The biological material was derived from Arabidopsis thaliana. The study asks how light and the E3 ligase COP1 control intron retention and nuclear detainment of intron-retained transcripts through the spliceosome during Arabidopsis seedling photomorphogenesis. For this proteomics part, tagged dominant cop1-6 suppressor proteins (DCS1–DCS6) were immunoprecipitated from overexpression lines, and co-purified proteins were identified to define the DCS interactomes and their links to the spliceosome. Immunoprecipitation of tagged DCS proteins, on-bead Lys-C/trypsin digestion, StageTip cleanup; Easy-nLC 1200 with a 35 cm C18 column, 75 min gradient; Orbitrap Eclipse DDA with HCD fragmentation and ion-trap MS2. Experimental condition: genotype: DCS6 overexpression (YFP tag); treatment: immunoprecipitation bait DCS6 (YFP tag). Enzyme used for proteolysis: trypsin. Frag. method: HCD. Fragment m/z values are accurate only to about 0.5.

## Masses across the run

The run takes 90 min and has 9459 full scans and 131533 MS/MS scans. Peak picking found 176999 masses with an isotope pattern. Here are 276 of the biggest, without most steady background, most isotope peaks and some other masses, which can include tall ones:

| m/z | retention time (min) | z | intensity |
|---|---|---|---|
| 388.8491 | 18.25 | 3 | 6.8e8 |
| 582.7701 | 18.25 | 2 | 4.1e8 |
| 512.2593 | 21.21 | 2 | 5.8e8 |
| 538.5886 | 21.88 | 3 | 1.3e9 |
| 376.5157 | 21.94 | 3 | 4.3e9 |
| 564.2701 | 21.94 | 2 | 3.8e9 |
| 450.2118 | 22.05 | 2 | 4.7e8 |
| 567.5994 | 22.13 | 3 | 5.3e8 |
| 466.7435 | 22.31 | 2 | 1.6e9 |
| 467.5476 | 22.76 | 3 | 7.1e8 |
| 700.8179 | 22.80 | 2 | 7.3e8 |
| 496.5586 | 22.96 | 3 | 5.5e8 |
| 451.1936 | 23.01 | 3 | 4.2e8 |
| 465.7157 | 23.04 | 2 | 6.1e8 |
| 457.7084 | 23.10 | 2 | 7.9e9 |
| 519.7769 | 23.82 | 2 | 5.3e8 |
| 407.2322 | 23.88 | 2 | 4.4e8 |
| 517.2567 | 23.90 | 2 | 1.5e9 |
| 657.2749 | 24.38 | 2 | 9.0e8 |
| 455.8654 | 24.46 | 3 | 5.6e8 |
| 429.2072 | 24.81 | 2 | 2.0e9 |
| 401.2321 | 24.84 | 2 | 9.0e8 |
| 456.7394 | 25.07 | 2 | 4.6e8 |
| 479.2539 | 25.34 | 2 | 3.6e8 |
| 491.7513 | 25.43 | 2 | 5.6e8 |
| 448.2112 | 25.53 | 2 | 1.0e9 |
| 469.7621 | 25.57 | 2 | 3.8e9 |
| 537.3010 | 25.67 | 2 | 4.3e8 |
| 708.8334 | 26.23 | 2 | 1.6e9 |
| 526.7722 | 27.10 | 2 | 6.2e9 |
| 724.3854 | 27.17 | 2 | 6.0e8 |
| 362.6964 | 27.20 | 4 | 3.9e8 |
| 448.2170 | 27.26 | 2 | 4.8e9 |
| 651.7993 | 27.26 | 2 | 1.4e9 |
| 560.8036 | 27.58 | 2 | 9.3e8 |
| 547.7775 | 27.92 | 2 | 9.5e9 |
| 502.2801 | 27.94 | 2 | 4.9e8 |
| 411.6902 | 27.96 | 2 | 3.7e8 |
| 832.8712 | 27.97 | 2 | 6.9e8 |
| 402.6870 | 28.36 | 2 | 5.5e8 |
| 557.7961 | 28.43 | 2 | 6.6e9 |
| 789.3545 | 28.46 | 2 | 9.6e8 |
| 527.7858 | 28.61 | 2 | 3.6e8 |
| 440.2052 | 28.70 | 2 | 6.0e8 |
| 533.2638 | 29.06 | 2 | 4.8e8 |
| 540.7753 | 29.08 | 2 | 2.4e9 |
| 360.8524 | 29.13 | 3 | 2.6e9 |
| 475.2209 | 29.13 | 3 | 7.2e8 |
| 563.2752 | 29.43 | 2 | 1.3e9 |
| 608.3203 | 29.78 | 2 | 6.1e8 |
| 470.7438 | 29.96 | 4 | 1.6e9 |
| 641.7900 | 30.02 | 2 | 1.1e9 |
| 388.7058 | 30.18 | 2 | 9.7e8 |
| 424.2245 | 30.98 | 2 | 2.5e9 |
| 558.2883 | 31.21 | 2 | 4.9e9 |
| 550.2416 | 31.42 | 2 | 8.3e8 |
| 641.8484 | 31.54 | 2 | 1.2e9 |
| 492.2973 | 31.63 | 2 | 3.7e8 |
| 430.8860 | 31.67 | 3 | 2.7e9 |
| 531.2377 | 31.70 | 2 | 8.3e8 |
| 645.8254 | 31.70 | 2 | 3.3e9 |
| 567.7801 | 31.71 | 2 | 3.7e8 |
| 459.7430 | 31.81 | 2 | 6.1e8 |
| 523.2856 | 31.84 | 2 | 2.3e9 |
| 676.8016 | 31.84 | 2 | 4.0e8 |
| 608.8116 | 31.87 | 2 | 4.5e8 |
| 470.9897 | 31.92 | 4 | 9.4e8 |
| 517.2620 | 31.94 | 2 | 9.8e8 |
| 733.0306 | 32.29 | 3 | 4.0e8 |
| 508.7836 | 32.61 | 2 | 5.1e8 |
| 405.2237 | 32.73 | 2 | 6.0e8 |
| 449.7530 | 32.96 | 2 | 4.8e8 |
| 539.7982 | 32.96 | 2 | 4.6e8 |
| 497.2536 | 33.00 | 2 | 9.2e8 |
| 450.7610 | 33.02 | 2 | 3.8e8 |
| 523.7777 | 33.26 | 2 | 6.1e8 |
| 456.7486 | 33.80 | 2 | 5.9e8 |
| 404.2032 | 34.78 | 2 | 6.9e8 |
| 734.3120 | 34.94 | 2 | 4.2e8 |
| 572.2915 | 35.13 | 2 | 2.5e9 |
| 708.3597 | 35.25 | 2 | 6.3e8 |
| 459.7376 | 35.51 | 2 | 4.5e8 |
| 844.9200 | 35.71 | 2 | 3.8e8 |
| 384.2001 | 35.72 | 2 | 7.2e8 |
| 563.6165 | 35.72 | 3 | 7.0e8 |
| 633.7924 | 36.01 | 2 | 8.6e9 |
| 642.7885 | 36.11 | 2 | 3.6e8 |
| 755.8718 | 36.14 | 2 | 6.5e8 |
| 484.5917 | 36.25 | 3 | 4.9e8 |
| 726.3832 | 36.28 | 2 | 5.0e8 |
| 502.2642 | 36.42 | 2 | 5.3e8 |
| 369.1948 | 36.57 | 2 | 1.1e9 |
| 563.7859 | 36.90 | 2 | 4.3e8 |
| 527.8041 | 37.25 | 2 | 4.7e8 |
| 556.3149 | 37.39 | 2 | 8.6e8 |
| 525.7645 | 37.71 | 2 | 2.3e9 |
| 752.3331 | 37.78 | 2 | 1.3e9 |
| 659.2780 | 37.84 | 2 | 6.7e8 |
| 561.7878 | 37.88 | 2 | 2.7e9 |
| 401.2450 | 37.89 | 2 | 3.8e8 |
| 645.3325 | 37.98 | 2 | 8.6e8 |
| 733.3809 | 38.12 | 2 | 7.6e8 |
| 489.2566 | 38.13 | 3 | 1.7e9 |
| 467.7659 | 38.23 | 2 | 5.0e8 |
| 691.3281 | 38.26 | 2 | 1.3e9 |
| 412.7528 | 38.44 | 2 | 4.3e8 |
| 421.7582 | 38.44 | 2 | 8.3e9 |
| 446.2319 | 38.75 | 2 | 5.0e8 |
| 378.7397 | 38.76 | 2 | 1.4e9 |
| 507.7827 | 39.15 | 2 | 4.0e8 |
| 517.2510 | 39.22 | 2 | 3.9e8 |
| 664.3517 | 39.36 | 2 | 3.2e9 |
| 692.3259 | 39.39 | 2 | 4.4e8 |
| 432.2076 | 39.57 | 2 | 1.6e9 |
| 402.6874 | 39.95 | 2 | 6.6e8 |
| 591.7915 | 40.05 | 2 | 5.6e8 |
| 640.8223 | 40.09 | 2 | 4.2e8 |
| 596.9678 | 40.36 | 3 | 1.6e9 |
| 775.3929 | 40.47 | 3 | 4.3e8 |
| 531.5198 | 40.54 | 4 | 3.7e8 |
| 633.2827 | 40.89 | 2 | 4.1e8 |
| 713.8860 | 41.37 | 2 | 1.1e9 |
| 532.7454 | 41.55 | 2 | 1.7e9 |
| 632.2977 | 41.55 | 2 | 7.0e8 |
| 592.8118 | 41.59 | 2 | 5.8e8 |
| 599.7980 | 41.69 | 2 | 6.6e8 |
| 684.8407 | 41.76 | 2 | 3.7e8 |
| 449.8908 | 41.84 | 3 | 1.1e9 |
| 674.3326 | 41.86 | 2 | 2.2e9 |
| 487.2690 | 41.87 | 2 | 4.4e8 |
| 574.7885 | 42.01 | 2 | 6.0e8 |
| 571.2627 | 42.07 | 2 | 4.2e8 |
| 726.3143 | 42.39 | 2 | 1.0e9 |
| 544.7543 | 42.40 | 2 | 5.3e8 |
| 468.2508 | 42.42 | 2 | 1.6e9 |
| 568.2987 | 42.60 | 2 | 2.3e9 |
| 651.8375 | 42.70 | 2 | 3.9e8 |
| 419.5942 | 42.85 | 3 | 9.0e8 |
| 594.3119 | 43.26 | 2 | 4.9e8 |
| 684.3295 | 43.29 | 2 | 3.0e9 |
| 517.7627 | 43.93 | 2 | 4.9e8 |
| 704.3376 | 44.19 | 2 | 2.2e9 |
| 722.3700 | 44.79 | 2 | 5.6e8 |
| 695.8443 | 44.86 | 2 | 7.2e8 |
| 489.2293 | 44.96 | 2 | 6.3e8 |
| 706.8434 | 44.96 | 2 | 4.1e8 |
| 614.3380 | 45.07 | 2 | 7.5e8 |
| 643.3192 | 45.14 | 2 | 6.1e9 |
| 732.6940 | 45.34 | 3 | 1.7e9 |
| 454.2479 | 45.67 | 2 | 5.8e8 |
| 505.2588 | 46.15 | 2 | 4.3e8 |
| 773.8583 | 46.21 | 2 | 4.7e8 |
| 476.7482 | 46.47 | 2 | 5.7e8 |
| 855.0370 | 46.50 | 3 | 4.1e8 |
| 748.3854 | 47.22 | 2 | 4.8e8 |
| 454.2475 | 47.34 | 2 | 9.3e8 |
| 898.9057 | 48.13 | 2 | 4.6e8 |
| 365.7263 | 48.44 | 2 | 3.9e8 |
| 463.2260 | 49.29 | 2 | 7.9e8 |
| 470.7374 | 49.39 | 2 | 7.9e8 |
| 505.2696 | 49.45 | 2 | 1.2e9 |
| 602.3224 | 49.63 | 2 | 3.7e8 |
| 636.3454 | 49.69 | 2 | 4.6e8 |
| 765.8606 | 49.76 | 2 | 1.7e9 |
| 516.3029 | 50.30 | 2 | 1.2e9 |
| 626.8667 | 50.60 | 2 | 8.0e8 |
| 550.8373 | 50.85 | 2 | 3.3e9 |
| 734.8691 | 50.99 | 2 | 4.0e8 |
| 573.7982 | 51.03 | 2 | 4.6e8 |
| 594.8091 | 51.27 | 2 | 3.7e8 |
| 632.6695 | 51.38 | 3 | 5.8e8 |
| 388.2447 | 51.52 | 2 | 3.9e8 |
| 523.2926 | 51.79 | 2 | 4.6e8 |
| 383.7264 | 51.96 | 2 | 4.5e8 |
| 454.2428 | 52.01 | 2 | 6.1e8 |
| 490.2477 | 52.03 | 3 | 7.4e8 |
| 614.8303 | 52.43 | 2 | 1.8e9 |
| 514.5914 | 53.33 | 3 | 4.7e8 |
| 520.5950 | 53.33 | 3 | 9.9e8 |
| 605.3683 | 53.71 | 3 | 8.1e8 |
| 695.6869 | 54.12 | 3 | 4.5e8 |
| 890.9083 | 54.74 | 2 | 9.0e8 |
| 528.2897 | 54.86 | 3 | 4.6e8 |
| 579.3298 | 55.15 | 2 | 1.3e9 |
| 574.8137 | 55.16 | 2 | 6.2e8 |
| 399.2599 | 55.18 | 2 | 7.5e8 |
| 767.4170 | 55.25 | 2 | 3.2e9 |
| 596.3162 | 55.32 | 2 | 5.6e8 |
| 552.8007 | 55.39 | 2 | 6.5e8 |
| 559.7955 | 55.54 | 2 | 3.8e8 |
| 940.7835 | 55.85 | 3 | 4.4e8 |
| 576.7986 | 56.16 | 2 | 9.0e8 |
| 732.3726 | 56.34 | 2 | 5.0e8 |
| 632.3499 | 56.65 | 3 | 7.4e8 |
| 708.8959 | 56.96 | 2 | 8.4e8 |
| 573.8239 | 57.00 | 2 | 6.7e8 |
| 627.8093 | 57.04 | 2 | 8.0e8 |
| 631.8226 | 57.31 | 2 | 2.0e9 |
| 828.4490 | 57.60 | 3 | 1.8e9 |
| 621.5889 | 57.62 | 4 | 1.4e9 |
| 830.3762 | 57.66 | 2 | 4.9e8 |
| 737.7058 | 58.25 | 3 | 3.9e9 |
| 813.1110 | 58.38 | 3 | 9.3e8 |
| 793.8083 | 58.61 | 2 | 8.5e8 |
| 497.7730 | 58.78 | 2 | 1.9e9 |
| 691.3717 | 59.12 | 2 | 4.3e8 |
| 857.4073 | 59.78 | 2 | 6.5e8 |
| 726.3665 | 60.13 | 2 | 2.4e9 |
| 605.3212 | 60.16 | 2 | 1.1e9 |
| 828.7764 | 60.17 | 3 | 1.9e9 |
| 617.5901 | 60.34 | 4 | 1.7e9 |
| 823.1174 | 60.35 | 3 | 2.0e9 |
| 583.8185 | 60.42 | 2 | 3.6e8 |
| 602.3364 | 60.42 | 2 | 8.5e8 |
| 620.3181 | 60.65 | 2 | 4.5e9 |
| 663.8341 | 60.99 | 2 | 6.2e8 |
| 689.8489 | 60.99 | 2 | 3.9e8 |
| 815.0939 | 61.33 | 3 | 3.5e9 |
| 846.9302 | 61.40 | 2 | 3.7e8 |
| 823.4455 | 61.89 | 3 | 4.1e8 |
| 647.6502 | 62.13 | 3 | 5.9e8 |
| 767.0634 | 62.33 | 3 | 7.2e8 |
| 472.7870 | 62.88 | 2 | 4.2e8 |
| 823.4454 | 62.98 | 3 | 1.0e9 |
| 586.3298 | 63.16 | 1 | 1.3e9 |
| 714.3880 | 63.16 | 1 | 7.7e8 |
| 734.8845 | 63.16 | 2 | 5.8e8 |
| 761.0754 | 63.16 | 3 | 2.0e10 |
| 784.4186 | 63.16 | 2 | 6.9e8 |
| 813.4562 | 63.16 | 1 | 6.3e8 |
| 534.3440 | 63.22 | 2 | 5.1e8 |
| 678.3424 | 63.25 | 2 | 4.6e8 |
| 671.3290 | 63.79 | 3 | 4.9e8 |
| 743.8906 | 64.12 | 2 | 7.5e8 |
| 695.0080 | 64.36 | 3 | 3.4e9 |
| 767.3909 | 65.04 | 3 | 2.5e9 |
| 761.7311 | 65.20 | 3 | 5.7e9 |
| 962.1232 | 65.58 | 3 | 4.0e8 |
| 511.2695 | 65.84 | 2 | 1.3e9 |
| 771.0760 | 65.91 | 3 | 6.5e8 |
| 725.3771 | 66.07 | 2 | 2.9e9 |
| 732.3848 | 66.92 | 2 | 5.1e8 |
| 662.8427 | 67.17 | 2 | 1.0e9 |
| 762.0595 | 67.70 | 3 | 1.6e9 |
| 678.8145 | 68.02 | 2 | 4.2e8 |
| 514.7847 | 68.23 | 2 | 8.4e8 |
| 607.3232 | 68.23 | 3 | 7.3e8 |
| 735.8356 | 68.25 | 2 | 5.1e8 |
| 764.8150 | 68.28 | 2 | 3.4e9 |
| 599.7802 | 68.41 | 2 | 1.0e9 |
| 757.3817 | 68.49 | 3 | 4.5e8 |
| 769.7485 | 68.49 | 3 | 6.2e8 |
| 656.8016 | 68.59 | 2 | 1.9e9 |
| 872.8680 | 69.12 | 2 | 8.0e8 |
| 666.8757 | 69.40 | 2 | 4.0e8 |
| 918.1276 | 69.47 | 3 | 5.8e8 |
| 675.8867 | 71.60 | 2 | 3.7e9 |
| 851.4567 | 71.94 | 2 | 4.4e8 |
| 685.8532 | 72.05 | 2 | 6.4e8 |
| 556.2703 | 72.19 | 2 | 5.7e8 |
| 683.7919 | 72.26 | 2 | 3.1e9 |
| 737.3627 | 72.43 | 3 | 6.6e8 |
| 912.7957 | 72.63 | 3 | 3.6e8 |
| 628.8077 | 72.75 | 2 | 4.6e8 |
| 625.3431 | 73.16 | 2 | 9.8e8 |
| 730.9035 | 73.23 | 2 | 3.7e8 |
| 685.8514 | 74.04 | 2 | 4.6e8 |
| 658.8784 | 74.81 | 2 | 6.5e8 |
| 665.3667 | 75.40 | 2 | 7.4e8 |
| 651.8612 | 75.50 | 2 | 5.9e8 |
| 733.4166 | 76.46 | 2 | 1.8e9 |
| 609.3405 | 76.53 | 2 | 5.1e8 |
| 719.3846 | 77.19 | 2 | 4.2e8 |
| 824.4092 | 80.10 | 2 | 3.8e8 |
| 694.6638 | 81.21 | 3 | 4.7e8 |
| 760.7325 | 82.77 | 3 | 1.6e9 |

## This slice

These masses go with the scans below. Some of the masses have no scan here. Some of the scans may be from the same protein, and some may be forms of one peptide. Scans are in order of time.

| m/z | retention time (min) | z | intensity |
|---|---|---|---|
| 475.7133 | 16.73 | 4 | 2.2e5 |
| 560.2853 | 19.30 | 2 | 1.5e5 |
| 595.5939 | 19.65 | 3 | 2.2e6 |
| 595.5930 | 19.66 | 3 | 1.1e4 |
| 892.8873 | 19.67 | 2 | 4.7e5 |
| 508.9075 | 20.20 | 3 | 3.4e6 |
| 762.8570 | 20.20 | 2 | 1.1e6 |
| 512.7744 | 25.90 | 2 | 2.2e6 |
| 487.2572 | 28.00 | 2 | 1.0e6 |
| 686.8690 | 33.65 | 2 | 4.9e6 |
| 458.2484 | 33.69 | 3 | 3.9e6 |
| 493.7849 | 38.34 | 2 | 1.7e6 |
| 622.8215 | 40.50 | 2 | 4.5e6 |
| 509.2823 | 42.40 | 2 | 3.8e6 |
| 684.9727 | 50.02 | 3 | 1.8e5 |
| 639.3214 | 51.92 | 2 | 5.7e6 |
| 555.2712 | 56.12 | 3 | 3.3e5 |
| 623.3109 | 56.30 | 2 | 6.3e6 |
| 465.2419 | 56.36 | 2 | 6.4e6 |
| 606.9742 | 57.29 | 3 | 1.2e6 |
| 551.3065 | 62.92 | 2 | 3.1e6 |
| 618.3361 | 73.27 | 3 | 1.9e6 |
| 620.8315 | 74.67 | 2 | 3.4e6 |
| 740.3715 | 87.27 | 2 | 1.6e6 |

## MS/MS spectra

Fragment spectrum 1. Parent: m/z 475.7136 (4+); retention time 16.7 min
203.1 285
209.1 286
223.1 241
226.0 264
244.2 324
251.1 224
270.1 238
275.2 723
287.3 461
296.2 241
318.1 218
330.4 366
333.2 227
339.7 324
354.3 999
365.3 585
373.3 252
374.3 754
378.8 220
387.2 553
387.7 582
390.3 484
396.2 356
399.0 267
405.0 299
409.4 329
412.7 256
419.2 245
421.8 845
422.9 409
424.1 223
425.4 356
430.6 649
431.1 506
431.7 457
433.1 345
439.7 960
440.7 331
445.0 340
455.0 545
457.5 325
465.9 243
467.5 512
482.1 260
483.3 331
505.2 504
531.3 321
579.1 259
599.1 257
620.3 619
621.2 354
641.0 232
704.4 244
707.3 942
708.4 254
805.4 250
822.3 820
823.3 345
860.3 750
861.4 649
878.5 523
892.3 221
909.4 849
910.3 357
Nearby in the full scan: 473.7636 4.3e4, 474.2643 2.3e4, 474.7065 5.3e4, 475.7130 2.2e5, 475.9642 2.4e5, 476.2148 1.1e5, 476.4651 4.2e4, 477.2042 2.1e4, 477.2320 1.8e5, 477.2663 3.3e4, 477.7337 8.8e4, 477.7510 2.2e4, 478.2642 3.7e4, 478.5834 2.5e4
Fragment ions: y2 275.2; y3 390.3; y4 505.2; y5 620.3; y6 707.3; y7 822.3; y8 909.4; y11^2 599.1; b2 251.1; b7 704.4; b8^2 396.2; b9 878.5; b9^2 439.7; b13^2 641.0; b14^3 465.9; y3-17 373.3; y8-17 892.3; a2 or b4^2 223.1; y6 M+1 708.4; y7 M+1 823.3; y8 M+1 910.3
Rank 1: IHGHGDSSSLSDSDDDKK
Confidence in the match: near certain, 99%

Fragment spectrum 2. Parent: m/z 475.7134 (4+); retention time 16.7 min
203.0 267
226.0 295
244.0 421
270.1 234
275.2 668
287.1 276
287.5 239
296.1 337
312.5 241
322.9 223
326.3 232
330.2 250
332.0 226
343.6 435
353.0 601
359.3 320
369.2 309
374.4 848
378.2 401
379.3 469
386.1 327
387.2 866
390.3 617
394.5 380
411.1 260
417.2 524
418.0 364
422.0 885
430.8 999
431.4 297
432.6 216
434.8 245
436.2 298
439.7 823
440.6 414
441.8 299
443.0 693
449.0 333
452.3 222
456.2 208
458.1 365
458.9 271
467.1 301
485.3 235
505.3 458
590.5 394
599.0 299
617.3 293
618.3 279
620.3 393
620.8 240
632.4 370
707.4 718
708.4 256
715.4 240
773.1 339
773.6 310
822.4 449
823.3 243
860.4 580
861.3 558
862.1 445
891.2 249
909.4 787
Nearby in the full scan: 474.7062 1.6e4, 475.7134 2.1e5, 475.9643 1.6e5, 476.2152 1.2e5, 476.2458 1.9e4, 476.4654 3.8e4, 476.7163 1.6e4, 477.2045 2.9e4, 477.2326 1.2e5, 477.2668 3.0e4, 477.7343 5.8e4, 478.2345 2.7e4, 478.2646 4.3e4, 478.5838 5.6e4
Same precursor as scan 1 and at about the same time. Recurring here: that scan's y2, y3, y4, y5, y6, y7, y8 and y11^2.
Fragment ions: y2 275.2; y3 390.3; y4 505.3; y5 620.3; y6 707.4; y7 822.4; y8 909.4; y11^2 599.0; b6 617.3; b9^2 439.7; y6 M+1 708.4; y7 M+1 823.3
Rank 1: IHGHGDSSSLSDSDDDKK
Confidence in the match: near certain, 99%

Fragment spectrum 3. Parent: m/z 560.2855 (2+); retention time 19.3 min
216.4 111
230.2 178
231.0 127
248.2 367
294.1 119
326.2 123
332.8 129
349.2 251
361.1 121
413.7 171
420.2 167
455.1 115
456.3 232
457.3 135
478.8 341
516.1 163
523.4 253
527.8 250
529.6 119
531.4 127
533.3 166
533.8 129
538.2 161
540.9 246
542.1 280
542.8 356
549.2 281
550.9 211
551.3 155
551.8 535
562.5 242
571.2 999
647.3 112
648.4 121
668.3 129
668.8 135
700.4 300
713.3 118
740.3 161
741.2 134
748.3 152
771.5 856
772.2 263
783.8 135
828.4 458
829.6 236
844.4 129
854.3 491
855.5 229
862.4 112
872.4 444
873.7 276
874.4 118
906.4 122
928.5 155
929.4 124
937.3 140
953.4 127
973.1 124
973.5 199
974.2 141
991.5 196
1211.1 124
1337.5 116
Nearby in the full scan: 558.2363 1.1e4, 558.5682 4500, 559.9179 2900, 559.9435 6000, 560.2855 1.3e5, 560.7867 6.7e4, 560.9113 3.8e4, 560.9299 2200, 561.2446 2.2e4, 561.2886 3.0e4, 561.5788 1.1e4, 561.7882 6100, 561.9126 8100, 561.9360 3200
Fragment ions: y2 248.2; y3 349.2; y4 420.2; y5 549.2; y6^2 332.8; y8 906.4; b4 456.3; b5 571.2; b6 700.4; b7 771.5; b8 872.4; b9 973.5; y6-17 647.3; b3-17 326.2; b8-18 854.3; a8 844.4; precursor-18^2 551.3
Rank 1: GREIDEATTK
Confidence in the match: near certain, 99%

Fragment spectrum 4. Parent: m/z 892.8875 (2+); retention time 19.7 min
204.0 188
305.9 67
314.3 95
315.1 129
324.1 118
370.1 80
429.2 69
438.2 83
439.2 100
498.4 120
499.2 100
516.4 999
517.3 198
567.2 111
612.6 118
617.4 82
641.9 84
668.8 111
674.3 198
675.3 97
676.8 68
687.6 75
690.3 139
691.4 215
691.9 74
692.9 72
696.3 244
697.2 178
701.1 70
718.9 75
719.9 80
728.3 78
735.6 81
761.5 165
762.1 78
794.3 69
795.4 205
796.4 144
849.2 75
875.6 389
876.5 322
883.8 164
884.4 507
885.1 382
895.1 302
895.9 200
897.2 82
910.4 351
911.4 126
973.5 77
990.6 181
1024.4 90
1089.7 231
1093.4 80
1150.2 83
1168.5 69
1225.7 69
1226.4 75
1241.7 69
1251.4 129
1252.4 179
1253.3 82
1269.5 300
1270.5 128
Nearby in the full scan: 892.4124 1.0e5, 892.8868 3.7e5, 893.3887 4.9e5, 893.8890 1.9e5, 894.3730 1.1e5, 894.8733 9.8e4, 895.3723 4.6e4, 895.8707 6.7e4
Fragment ions: y2 204.0; y5 516.4; y6 617.4; y7 674.3; y8 761.5; y9 875.6; y10 990.6; y11 1089.7; b3 324.1; b4 438.2; b5 567.2; b6 696.3; b7 795.4; b8 910.4; b9 1024.4; b11 1168.5; b12 1269.5; y3-18 314.3; y5-18 498.4; y9-18^2 429.2; y10-17 973.5; b10-18 1093.4; b12-17 1252.4; a12 1241.7; precursor-18^2 883.8; y5 M+1 517.3; y7 M+1 675.3; b8 M+1 911.4; b12-17 M+1 1253.3; b12 M+1 1270.5
Rank 1: HGENEEVDNSGTPSQGK
Confidence in the match: near certain, 99%

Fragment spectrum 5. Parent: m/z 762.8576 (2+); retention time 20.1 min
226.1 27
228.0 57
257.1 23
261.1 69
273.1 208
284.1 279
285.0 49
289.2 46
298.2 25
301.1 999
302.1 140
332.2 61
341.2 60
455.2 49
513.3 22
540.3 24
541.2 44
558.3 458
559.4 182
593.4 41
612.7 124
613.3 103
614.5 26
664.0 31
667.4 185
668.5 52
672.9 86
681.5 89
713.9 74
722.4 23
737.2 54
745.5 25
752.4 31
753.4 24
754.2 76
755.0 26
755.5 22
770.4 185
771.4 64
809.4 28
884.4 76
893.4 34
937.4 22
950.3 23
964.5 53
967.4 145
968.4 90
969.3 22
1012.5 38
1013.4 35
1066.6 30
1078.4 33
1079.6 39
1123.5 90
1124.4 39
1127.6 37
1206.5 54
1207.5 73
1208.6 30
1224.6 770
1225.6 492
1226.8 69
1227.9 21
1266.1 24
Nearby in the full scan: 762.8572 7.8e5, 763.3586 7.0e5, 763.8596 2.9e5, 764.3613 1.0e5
Fragment ions: y2 261.1; y3 332.2; y5 558.3; y7 770.4; y8 884.4; y9 1012.5; y10 1127.6; y11 1224.6; y11^2 612.7; y12^2 681.5; b2 301.1; b4 513.3; b8 967.4; y5-18 540.3; y5-17 541.2; y7-18 752.4; y11-18 1206.5; y11-17 1207.5; b2-17 284.1; b8-17 950.3; a2 273.1; a5 613.3; y5 M+1 559.4; y7 M+1 771.4; b8 M+1 968.4; y11-17 M+1 1208.6; y11 M+1 1225.6
Rank 1: YHPDKNPDPEANK
Confidence in the match: near certain, 99%

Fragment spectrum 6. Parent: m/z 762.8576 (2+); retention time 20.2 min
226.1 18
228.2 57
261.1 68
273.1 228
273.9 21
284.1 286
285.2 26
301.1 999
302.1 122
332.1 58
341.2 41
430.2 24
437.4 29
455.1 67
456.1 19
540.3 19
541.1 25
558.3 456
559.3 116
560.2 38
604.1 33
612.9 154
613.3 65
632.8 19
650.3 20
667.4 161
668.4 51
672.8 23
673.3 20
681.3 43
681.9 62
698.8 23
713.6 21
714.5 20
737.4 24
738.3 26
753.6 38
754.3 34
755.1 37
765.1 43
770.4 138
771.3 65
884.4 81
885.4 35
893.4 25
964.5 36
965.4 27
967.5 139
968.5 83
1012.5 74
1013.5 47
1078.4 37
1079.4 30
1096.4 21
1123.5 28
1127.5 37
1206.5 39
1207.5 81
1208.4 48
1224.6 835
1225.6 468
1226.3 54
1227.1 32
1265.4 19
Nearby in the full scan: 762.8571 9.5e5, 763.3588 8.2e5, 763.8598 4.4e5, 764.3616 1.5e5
The same precursor as scan 5 and at about the same time. Recurring here: scan 5's y3, y5, y7, y8, y9, y10, y11 and y11^2.
Fragment ions: y2 261.1; y3 332.1; y5 558.3; y6 673.3; y7 770.4; y8 884.4; y9 1012.5; y10 1127.5; y11 1224.6; y11^2 612.9; b2 301.1; b8 967.5; y5-18 540.3; y11-18 1206.5; y11-17 1207.5; b2-17 284.1; b6-18 737.4; b6-17 738.3; a2 273.1; a5 613.3; y5 M+1 559.3; y7 M+1 771.3; y8 M+1 885.4; b8 M+1 968.5; y9 M+1 1013.5; y11-17 M+1 1208.4; y11 M+1 1225.6
Rank 1: YHPDKNPDPEANK
Confidence in the match: near certain, 99%

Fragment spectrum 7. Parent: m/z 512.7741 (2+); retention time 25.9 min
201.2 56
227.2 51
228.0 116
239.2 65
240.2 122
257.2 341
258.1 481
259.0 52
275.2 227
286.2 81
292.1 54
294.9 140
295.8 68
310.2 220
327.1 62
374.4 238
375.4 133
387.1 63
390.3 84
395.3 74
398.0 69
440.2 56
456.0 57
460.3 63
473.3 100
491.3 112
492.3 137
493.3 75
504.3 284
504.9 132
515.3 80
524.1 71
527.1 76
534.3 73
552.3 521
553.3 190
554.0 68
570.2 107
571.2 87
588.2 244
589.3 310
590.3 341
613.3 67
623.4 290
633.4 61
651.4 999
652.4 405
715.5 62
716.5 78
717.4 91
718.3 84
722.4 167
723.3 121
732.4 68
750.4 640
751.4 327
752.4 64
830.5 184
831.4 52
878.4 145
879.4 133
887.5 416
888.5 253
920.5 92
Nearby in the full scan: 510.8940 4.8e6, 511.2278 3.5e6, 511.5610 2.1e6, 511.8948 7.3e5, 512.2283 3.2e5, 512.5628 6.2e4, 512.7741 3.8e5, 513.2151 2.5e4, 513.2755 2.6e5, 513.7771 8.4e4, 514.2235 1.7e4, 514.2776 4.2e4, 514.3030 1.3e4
Fragment ions: y2 275.2; y3 374.4; y4 473.3; y6 715.5; y7 830.5; y8 887.5; b3 310.2; b5 552.3; b6 651.4; b7 750.4; b8 878.4; y2-18 257.2; b3-18 292.1; b5-18 534.3; b6-18 633.4; b7-18 732.4; a4 395.3; a6 623.4; a7 722.4; b5 M+1 553.3; b6 M+1 652.4; b7 M+1 751.4; y7 M+1 831.4; y8 M+1 888.5
Rank 1: HGDLEVVQK
Confidence in the match: near certain, 99%

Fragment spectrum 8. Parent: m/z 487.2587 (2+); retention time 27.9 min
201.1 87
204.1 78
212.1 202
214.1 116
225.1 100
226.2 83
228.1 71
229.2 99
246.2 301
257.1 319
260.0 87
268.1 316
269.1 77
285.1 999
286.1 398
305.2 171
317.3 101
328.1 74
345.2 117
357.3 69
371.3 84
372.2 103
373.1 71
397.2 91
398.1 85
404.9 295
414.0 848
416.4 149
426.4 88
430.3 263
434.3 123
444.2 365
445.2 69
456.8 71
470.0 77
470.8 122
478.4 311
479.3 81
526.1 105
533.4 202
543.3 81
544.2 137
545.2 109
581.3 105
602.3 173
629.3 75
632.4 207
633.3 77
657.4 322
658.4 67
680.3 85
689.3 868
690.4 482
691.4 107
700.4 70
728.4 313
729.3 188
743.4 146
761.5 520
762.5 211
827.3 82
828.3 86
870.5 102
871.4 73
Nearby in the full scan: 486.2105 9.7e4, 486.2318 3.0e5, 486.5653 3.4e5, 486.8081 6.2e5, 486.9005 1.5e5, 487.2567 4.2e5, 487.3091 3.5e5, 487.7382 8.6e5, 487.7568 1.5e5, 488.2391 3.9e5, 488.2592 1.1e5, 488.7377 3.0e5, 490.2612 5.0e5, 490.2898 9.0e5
Fragment ions: y2 246.2; y3 317.3; y4 430.3; y6 602.3; y7 689.3; y7^2 345.2; y8^2 414.0; b2 285.1; b3 372.2; b5 544.2; b6 657.4; b7 728.4; b8 827.3; y2-18 228.1; b5-18 526.1; a2 257.1; a6 629.3; a7 700.4; precursor-18^2 478.4; b6 M+1 658.4; y7 M+1 690.4; b7 M+1 729.3
Rank 1: FHSGDIAVK
Confidence in the match: toss-up, 50%
Alternative assignments: FHSGDLAVK - toss-up, 50%
The I/L forms fit the peaks equally well.

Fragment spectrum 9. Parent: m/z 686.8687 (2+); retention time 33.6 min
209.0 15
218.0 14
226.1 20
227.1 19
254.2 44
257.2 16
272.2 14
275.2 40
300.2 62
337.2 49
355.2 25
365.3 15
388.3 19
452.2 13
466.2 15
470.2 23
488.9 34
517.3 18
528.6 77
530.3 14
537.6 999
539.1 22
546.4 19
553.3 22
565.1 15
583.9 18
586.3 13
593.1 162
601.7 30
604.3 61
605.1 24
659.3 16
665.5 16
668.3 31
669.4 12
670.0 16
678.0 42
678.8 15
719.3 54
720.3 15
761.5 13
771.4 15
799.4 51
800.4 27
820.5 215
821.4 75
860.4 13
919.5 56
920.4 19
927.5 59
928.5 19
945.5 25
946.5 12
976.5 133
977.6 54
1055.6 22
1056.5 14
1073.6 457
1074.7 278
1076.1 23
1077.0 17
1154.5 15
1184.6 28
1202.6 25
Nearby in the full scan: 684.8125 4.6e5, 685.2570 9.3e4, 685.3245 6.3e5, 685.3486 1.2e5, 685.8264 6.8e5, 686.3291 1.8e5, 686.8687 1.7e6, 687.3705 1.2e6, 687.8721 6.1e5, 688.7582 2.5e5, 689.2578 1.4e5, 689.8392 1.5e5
Fragment ions: y2 275.2; y5 604.3; y6 719.3; y7 820.5; y8 919.5; y9 976.5; y9^2 488.9; y10 1073.6; y10^2 537.6; y11 1202.6; y11^2 601.7; b3 300.2; b6 553.3; y10-18 1055.6; y11-18 1184.6; y11-18^2 593.1; precursor-18^2 678.0; y5 M+1 605.1; y6 M+1 720.3; y7 M+1 821.4; y8 M+1 920.4; y9 M+1 977.6; y10-18 M+1 1056.5; y10 M+1 1074.7
Rank 1: GLEPGVTDSEIKK
Confidence in the match: near certain, 99%

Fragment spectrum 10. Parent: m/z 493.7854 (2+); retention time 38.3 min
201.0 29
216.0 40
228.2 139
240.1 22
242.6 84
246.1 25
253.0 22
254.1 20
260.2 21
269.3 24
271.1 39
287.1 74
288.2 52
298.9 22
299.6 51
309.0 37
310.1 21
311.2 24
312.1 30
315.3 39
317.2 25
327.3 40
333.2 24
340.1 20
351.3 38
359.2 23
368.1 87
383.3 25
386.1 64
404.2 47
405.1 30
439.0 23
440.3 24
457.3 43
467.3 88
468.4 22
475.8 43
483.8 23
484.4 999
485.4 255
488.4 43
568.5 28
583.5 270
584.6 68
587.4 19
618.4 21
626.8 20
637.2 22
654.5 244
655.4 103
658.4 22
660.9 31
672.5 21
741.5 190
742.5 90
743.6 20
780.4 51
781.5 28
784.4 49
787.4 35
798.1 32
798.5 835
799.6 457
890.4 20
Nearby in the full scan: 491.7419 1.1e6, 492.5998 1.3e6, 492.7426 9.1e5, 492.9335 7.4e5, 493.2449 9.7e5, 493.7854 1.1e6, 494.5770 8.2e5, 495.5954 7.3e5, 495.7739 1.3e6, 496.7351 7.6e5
Fragment ions: y2 288.2; y4 484.4; y5 583.5; y6 654.5; y7 741.5; y8 798.5; b3 246.1; b4 333.2; b5 404.2; y4-17 467.3; b3-18 228.2; b4-18 315.3; y4-17 M+1 468.4; y4 M+1 485.4; y5 M+1 584.6; y6 M+1 655.4; y7 M+1 742.5; y8 M+1 799.6
Rank 1: STGSAVPVLR
Confidence in the match: near certain, 99%

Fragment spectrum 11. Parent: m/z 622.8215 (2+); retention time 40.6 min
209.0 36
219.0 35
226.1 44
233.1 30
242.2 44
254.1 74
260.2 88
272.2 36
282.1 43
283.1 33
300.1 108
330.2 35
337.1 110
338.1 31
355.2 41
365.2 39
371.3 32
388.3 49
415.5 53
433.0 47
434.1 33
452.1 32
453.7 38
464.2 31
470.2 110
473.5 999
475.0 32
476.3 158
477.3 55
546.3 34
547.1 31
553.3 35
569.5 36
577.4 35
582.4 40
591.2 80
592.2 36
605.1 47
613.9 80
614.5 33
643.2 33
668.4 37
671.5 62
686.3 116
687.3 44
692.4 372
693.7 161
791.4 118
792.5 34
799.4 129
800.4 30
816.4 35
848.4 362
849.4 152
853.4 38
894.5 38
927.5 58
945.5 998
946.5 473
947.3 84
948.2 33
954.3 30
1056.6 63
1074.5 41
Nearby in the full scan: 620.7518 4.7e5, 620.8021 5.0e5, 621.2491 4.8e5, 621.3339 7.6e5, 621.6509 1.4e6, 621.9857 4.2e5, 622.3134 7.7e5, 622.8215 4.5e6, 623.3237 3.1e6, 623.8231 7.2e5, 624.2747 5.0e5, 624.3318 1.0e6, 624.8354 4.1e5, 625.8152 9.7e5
Relative to scan 9, this peptide measures about 128.09 Da lighter. The peaks in common include that scan's b3 and b6. Moved by the same mass: that scan's y5 to 476.3 (y4 here), y6 to 591.2 (y5 here), y7 to 692.4 (y6 here), y8 to 791.4 (y7 here), y9 to 848.4 (y8 here).
Fragment ions: y2 260.2; y4 476.3; y5 591.2; y6 692.4; y7 791.4; y8 848.4; y9 945.5; y9^2 473.5; y10 1074.5; b3 300.1; b6 553.3; y2-18 242.2; y3-18 371.3; y9-18 927.5; y10-18 1056.6; b3-18 282.1; a3 272.2; precursor-18^2 613.9; y4 M+1 477.3; y5 M+1 592.2; y7 M+1 792.5; y8 M+1 849.4; y9 M+1 946.5
Rank 1: GLEPGVTDSEIK
Confidence in the match: near certain, 99%

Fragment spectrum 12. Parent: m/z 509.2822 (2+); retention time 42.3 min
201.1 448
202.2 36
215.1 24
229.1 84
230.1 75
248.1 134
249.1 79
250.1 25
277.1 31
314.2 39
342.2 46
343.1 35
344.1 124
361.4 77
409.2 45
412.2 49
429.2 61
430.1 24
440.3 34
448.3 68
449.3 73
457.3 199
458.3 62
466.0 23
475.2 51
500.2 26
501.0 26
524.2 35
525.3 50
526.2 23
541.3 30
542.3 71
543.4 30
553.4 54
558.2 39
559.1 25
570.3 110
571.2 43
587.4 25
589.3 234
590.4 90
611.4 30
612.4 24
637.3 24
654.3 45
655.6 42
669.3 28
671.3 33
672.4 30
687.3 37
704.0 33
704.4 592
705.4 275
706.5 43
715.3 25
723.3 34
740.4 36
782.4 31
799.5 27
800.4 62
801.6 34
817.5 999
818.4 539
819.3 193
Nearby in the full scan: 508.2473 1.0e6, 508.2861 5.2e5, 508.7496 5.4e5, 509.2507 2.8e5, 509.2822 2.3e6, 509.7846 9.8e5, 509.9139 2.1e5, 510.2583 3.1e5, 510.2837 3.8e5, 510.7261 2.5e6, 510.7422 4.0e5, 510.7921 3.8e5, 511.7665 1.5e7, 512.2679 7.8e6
Fragment ions: y2 248.1; y3 361.4; y4 475.2; y5 589.3; y6 704.4; y7 817.5; b2 201.1; b3 314.2; b4 429.2; y4-18 457.3; y4-18^2 229.1; y6-17 687.3; y7-18 799.5; y7-17 800.4; b5-18 525.3; b4 M+1 430.1; y5 M+1 590.4; y6 M+1 705.4; y7 M+1 818.4
Rank 1: SLLDNNITK
Confidence in the match: near certain, 99%

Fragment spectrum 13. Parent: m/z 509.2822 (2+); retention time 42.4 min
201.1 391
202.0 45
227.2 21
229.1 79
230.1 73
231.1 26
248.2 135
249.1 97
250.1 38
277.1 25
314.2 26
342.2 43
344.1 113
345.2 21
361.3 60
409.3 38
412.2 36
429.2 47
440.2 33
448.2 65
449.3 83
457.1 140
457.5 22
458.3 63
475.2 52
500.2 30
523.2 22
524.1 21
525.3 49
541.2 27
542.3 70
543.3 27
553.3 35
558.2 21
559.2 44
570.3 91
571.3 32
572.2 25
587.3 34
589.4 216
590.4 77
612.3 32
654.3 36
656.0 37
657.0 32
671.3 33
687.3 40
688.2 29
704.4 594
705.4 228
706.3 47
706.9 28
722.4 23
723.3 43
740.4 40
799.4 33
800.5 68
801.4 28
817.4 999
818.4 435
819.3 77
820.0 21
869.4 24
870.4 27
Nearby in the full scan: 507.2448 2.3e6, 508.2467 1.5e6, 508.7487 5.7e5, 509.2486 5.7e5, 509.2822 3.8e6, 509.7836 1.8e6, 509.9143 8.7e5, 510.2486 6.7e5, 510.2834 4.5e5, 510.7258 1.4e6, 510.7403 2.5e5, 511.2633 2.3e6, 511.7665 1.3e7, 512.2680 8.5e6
The same precursor as scan 12 and at about the same time. The peaks in common include that scan's b3, b4, y2, y3, y4, y5, y6 and y7.
Fragment ions: y2 248.2; y3 361.3; y4 475.2; y5 589.4; y6 704.4; y7 817.4; b2 201.1; b3 314.2; b4 429.2; y6-17 687.3; b5-18 525.3; y5 M+1 590.4; y6 M+1 705.4; y7 M+1 818.4
Rank 1: SLLDNNITK
Confidence in the match: near certain, 99%

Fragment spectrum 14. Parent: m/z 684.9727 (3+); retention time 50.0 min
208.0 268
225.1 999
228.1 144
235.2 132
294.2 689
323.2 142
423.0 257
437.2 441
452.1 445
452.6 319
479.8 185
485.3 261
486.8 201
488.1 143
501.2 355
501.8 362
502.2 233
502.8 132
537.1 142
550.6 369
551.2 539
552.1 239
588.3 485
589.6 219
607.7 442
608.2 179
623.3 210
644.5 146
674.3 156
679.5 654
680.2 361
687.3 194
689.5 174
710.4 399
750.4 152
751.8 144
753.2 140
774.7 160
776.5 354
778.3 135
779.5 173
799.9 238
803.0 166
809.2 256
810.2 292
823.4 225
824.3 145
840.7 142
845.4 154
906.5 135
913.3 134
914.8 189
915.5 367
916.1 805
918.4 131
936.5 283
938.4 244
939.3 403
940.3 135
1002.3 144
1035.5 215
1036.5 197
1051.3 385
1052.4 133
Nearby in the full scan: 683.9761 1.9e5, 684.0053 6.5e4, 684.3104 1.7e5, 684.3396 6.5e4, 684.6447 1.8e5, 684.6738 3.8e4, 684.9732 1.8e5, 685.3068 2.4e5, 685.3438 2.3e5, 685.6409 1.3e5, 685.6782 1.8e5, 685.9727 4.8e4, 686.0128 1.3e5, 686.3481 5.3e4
Fragment ions: y5 551.2; y6 680.2; y7 809.2; y8 938.4; y9 1051.3; y16^2 914.8; b2 225.1; b4 437.2; b8^2 452.1; b9 1002.3; b12^2 687.3; b13^2 751.8; b14-18^2 778.3; a3 294.2; b9^2 or b13^3 501.8; y5 M+1 552.1; y9 M+1 1052.4
Rank 1: SHPDVHDDVLEEEAMAMK
Confidence in the match: near certain, 99%

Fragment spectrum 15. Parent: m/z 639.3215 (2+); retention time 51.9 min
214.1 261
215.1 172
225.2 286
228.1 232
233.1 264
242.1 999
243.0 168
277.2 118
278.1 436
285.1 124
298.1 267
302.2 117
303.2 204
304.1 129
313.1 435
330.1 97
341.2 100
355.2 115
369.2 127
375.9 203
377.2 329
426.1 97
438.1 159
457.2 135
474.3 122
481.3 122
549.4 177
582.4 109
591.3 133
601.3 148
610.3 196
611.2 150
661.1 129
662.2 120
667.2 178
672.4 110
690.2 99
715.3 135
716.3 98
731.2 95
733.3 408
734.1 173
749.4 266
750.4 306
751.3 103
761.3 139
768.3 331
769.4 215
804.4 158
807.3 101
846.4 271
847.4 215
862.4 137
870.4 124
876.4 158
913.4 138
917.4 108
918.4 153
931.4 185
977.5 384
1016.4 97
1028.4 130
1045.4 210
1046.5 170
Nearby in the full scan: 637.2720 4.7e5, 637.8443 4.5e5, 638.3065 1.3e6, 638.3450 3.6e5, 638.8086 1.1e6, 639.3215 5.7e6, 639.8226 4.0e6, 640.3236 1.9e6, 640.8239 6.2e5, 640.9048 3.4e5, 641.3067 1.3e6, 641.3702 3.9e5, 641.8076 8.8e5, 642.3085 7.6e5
Fragment ions: y2 233.1; y5 611.2; b2 242.1; b3 313.1; b5 481.3; b6 610.3; b7 667.2; b8 768.3; b9 931.4; b10 1045.4; y3-17 330.1; b2-17 225.2; b8-18 750.4; b9-18 913.4; b10-17 1028.4; a2 214.1; a3 285.1; b10 M+1 1046.5
Rank 1: LQAPAEGTYNLT
Confidence in the match: near certain, 99%

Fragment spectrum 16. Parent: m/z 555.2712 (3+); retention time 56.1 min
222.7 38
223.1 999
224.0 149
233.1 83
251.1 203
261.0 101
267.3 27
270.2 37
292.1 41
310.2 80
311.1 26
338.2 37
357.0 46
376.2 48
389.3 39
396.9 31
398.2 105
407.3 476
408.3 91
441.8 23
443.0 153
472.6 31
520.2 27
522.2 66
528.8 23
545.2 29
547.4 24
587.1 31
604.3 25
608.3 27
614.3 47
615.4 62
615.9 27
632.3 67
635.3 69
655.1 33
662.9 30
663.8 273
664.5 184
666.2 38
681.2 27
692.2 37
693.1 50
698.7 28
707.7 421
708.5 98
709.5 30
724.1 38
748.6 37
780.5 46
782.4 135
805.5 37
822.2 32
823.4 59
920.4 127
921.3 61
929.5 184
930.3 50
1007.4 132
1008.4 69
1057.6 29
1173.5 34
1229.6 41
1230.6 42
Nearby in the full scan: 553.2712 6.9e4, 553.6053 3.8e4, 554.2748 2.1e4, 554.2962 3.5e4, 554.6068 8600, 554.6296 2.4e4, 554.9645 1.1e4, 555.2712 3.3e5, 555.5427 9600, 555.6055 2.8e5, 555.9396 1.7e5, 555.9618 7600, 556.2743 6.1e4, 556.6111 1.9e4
Fragment ions: y3 407.3; y4 522.2; y5 635.3; y6 782.4; y7 929.5; y8 1057.6; y10 1229.6; y10^2 615.4; y11^2 663.8; y11^3 443.0; y12^2 707.7; b2 251.1; b3 338.2; b8^2 441.8; b2-18 233.1; a2 223.1; y3 M+1 408.3; y7 M+1 930.3
Rank 1: SYSPGDKFFIDPYK
Confidence in the match: near certain, 99%

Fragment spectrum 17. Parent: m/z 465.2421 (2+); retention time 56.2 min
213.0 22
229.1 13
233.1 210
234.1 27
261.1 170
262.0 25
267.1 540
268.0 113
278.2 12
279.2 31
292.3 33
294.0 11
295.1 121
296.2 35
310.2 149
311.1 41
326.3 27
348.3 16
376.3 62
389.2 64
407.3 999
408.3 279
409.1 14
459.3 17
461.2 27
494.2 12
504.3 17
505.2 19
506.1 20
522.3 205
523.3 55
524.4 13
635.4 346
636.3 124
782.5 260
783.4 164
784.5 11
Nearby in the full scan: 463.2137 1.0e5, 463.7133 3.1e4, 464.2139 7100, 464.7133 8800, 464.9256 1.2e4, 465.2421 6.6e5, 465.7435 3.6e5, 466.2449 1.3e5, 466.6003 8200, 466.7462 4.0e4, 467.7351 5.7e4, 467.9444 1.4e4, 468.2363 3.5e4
Against scan 16, the neutral mass is about 734.32 Da lighter. Recurring here: scan 16's y3, y4, y5 and y6.
Fragment ions: y2 310.2; y3 407.3; y4 522.3; y5 635.4; y6 782.5; b2 295.1; b3 408.3; b4 523.3; b6 783.4; y2-18 292.3; y3-18 389.2; y4-18 504.3; a2 267.1; b3 M+1 409.1; b4 M+1 524.4; y5 M+1 636.3; b6 M+1 784.5
Rank 1: FFIDPYK
Confidence in the match: near certain, 99%

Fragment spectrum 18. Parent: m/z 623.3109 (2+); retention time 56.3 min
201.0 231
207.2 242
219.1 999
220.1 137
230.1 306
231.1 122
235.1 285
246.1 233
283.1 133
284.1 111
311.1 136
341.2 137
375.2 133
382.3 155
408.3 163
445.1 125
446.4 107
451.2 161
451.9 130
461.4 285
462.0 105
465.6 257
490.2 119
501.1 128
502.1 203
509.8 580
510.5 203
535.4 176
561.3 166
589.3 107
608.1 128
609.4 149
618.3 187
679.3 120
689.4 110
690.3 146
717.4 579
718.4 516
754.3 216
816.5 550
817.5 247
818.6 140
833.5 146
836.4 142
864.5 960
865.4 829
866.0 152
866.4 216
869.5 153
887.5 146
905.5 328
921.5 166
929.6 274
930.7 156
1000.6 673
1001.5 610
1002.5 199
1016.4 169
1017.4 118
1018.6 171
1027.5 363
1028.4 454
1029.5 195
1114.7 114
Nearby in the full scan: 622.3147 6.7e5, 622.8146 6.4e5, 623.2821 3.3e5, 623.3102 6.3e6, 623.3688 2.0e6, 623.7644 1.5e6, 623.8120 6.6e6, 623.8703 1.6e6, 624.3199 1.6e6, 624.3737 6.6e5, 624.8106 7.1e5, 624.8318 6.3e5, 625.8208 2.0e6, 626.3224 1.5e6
Fragment ions: y2 219.1; y3 382.3; b3 375.2; b4 446.4; b5 561.3; b6 618.3; b7 717.4; b8 864.5; b9 1027.5; y2-18 201.0
Rank 1: KFVADGVFYAE
Confidence in the match: near certain, 99%

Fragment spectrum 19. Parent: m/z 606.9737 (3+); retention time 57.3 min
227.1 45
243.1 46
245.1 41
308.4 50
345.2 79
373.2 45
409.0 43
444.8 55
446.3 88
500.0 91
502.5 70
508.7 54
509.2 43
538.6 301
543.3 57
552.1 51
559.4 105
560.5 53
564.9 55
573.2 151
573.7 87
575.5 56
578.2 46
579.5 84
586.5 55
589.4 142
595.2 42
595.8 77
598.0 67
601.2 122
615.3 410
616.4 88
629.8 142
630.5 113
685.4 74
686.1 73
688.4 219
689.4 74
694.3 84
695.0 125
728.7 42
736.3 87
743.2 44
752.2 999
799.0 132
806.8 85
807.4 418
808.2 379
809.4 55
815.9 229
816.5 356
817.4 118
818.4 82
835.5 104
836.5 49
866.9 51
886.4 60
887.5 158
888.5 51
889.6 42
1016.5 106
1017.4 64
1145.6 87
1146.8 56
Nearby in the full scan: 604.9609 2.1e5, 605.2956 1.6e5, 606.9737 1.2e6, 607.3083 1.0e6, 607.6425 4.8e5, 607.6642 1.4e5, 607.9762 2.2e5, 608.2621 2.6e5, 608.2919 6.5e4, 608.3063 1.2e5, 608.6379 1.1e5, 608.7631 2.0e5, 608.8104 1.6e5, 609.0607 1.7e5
Fragment ions: y3 345.2; y4 446.3; y5 559.4; y6 688.4; y7 816.5; y8 887.5; y9 1016.5; y10 1145.6; y10^2 573.2; y11^2 629.8; y12^2 694.3; y13^2 752.2; y14^2 815.9; b9^2 502.5; y9-18^2 500.0; y12-18^2 685.4; b5-18 543.3; y14-18^2 or y14-17^2 807.4; precursor-18^3 601.2; y6 M+1 689.4; y7 M+1 817.4; y8 M+1 888.5; y9 M+1 1017.4; y10 M+1 1146.8
Rank 1: STQDELEEAKELTGIR
Confidence in the match: near certain, 99%

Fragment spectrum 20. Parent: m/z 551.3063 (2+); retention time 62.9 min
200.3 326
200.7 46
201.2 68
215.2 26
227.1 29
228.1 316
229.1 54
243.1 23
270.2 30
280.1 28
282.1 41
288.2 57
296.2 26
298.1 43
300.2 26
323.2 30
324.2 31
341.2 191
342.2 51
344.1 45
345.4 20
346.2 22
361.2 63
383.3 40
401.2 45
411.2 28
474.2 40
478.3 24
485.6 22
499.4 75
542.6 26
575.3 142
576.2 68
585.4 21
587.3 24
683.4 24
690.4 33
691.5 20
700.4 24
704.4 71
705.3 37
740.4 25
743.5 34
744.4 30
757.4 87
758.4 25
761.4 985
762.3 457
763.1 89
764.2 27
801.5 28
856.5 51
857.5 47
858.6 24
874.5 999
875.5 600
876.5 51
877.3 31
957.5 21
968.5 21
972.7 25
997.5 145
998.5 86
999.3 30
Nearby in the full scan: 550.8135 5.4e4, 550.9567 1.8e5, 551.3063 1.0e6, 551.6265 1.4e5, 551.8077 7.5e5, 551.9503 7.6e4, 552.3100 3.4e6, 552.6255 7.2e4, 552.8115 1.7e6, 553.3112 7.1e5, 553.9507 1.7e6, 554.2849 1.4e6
Fragment ions: y2 361.2; y3 474.2; y4 575.3; y4^2 288.2; y5 704.4; y6 761.4; y7 874.5; b2 228.1; b3 341.2; y7-18 856.5; b3-18 323.2; b3-17 324.2; a2 200.3; y4 M+1 576.2; y5 M+1 705.3; y6 M+1 762.3; y7 M+1 875.5
Rank 1: NLLGETIWR
Confidence in the match: near certain, 99%

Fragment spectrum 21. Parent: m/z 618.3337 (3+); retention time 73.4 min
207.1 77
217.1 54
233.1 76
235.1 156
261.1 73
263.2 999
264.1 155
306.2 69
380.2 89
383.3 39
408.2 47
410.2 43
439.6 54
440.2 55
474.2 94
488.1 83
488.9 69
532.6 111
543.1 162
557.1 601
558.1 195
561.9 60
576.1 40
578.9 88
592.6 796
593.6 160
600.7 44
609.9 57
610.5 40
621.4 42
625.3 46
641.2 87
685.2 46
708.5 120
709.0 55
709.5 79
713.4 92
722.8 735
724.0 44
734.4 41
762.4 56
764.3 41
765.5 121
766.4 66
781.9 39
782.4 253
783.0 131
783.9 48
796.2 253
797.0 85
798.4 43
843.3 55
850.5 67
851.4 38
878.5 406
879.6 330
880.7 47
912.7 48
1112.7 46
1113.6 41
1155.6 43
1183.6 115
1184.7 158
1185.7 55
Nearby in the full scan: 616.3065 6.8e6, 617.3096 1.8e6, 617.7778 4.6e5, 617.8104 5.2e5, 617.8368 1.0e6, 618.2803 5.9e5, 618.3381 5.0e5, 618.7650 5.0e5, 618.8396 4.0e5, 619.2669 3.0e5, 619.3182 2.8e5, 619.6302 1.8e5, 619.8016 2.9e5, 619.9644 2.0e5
Fragment ions: y2 263.2; y3 410.2; b8 765.5; b8^2 383.3; b11 1112.7; b11^2 557.1; b12 1183.6; b12^2 592.6; b13^2 641.2; b14^2 722.8; b15^2 796.2; b4-17 408.2; b14-18^2 713.4; y8^2 or b10^2 488.1; b9 or y7 878.5; b8 M+1 766.4
Rank 1: RPNGLVGALPHAPYFPF
Confidence in the match: near certain, 99%

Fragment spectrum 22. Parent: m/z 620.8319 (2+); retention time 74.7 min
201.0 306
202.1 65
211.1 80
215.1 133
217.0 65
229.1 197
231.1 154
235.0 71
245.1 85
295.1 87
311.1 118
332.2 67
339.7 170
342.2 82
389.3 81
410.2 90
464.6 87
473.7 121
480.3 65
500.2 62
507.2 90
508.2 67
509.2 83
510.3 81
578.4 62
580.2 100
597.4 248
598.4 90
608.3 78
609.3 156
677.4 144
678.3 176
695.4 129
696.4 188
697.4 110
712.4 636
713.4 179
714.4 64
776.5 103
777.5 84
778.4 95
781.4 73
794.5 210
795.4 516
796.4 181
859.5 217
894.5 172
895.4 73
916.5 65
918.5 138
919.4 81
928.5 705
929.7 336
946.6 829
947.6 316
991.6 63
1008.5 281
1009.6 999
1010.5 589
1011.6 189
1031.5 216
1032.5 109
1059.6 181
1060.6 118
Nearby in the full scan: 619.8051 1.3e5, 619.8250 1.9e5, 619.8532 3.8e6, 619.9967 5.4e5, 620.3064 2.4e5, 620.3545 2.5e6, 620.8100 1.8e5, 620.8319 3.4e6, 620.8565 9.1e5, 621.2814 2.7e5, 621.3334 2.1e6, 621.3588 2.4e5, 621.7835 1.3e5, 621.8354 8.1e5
Fragment ions: nothing assigned
Rank 1: unassigned

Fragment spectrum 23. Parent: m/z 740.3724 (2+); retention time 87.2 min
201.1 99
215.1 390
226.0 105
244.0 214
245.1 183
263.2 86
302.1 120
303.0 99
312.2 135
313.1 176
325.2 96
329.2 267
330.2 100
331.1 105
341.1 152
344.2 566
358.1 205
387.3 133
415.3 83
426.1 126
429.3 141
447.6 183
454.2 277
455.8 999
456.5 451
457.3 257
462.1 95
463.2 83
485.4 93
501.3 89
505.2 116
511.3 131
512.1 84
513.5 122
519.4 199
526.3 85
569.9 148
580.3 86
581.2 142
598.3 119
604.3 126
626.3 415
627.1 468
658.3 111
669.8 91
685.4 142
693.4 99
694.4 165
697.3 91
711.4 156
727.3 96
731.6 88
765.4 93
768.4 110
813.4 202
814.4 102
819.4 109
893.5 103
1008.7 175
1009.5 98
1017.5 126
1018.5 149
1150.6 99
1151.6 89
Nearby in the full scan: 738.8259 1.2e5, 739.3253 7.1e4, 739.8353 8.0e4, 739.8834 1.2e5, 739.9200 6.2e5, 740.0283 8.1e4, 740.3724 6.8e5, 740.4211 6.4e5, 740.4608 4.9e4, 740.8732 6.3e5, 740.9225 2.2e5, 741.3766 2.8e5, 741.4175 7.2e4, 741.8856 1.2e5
Fragment ions: nothing assigned
Rank 1: unidentified

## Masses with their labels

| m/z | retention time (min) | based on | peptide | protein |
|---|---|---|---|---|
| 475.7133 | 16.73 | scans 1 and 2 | IHGHGDSSSLSDSDDDKK | RTNLB4 |
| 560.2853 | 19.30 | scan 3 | GREIDEATTK | WIT1/2 N-terminal helical bundle domain-containing protein (A0A178VW20) |
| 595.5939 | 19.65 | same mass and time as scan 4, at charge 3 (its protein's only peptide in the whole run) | HGENEEVDNSGTPSQGK | Stress response protein (A0A5S9WQY2) (rests on one peptide) |
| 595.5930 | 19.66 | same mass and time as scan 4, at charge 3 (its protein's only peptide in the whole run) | HGENEEVDNSGTPSQGK | Stress response protein (A0A5S9WQY2) (rests on one peptide) |
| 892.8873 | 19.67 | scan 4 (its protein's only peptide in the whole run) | HGENEEVDNSGTPSQGK | Stress response protein (A0A5S9WQY2) (rests on one peptide) |
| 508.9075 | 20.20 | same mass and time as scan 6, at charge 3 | YHPDKNPDPEANK | ERDJ2A (or a close relative) |
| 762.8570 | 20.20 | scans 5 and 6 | YHPDKNPDPEANK | ERDJ2A (or a close relative) |
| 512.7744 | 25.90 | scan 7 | HGDLEVVQK | WIT1/2 N-terminal helical bundle domain-containing protein (A0A178VW20) |
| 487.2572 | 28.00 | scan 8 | FHSGDIAVK (I or L uncertain) | AAE7 (or a close relative) |
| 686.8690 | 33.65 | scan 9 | GLEPGVTDSEIKK | ERDJ2A |
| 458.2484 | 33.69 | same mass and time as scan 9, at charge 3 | GLEPGVTDSEIKK | ERDJ2A |
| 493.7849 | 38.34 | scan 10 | STGSAVPVLR | At3g59040 |
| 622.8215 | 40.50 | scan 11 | GLEPGVTDSEIK | ERDJ2A |
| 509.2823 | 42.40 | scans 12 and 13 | SLLDNNITK | U2A' |
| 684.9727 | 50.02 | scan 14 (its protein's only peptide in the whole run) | SHPDVHDDVLEEEAMAMK | DEX1 (rests on one peptide) |
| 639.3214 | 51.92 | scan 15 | LQAPAEGTYNLT | ERDJ2A |
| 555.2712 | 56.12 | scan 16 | SYSPGDKFFIDPYK | At3g03920 |
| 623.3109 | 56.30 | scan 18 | KFVADGVFYAE | RPS3A (or a close relative) |
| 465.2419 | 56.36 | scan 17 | FFIDPYK | At3g03920 |
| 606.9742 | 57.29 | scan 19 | STQDELEEAKELTGIR | At3g59040 |
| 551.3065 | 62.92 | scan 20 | NLLGETIWR | PRS5 (or a close relative) |
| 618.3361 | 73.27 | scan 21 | RPNGLVGALPHAPYFPF | ERDJ2A |
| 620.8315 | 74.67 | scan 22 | not assigned | - |
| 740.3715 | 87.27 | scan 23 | not assigned | - |

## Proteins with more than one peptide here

- Scans 3 and 7: 2 peptides of WIT1/2 N-terminal helical bundle domain-containing protein (AXX17_At2g28560, A0A178VW20). These scans cover residues 137-145 and 780-789 of its 1333 residues.
- Scans 5, 6, 9, 11, 15 and 21: 5 peptides of DnaJ protein ERDJ2A (ERDJ2A, Q0WT48). These scans cover residues 105-117, 126-138, 482-498 and 574-585 of its 687 residues. 1 of the peptides could also come from a close relative.
- Scans 10 and 19: 2 peptides of Pentatricopeptide repeat-containing protein At3g59040 (At3g59040, Q9LYT2). These scans cover residues 82-91 and 500-515 of its 583 residues.
- Scans 16 and 17: 2 peptides of Putative H/ACA ribonucleoprotein complex subunit 1-like protein 1 (At3g03920, Q8VZT0). These scans cover residues 123-136 of its 202 residues.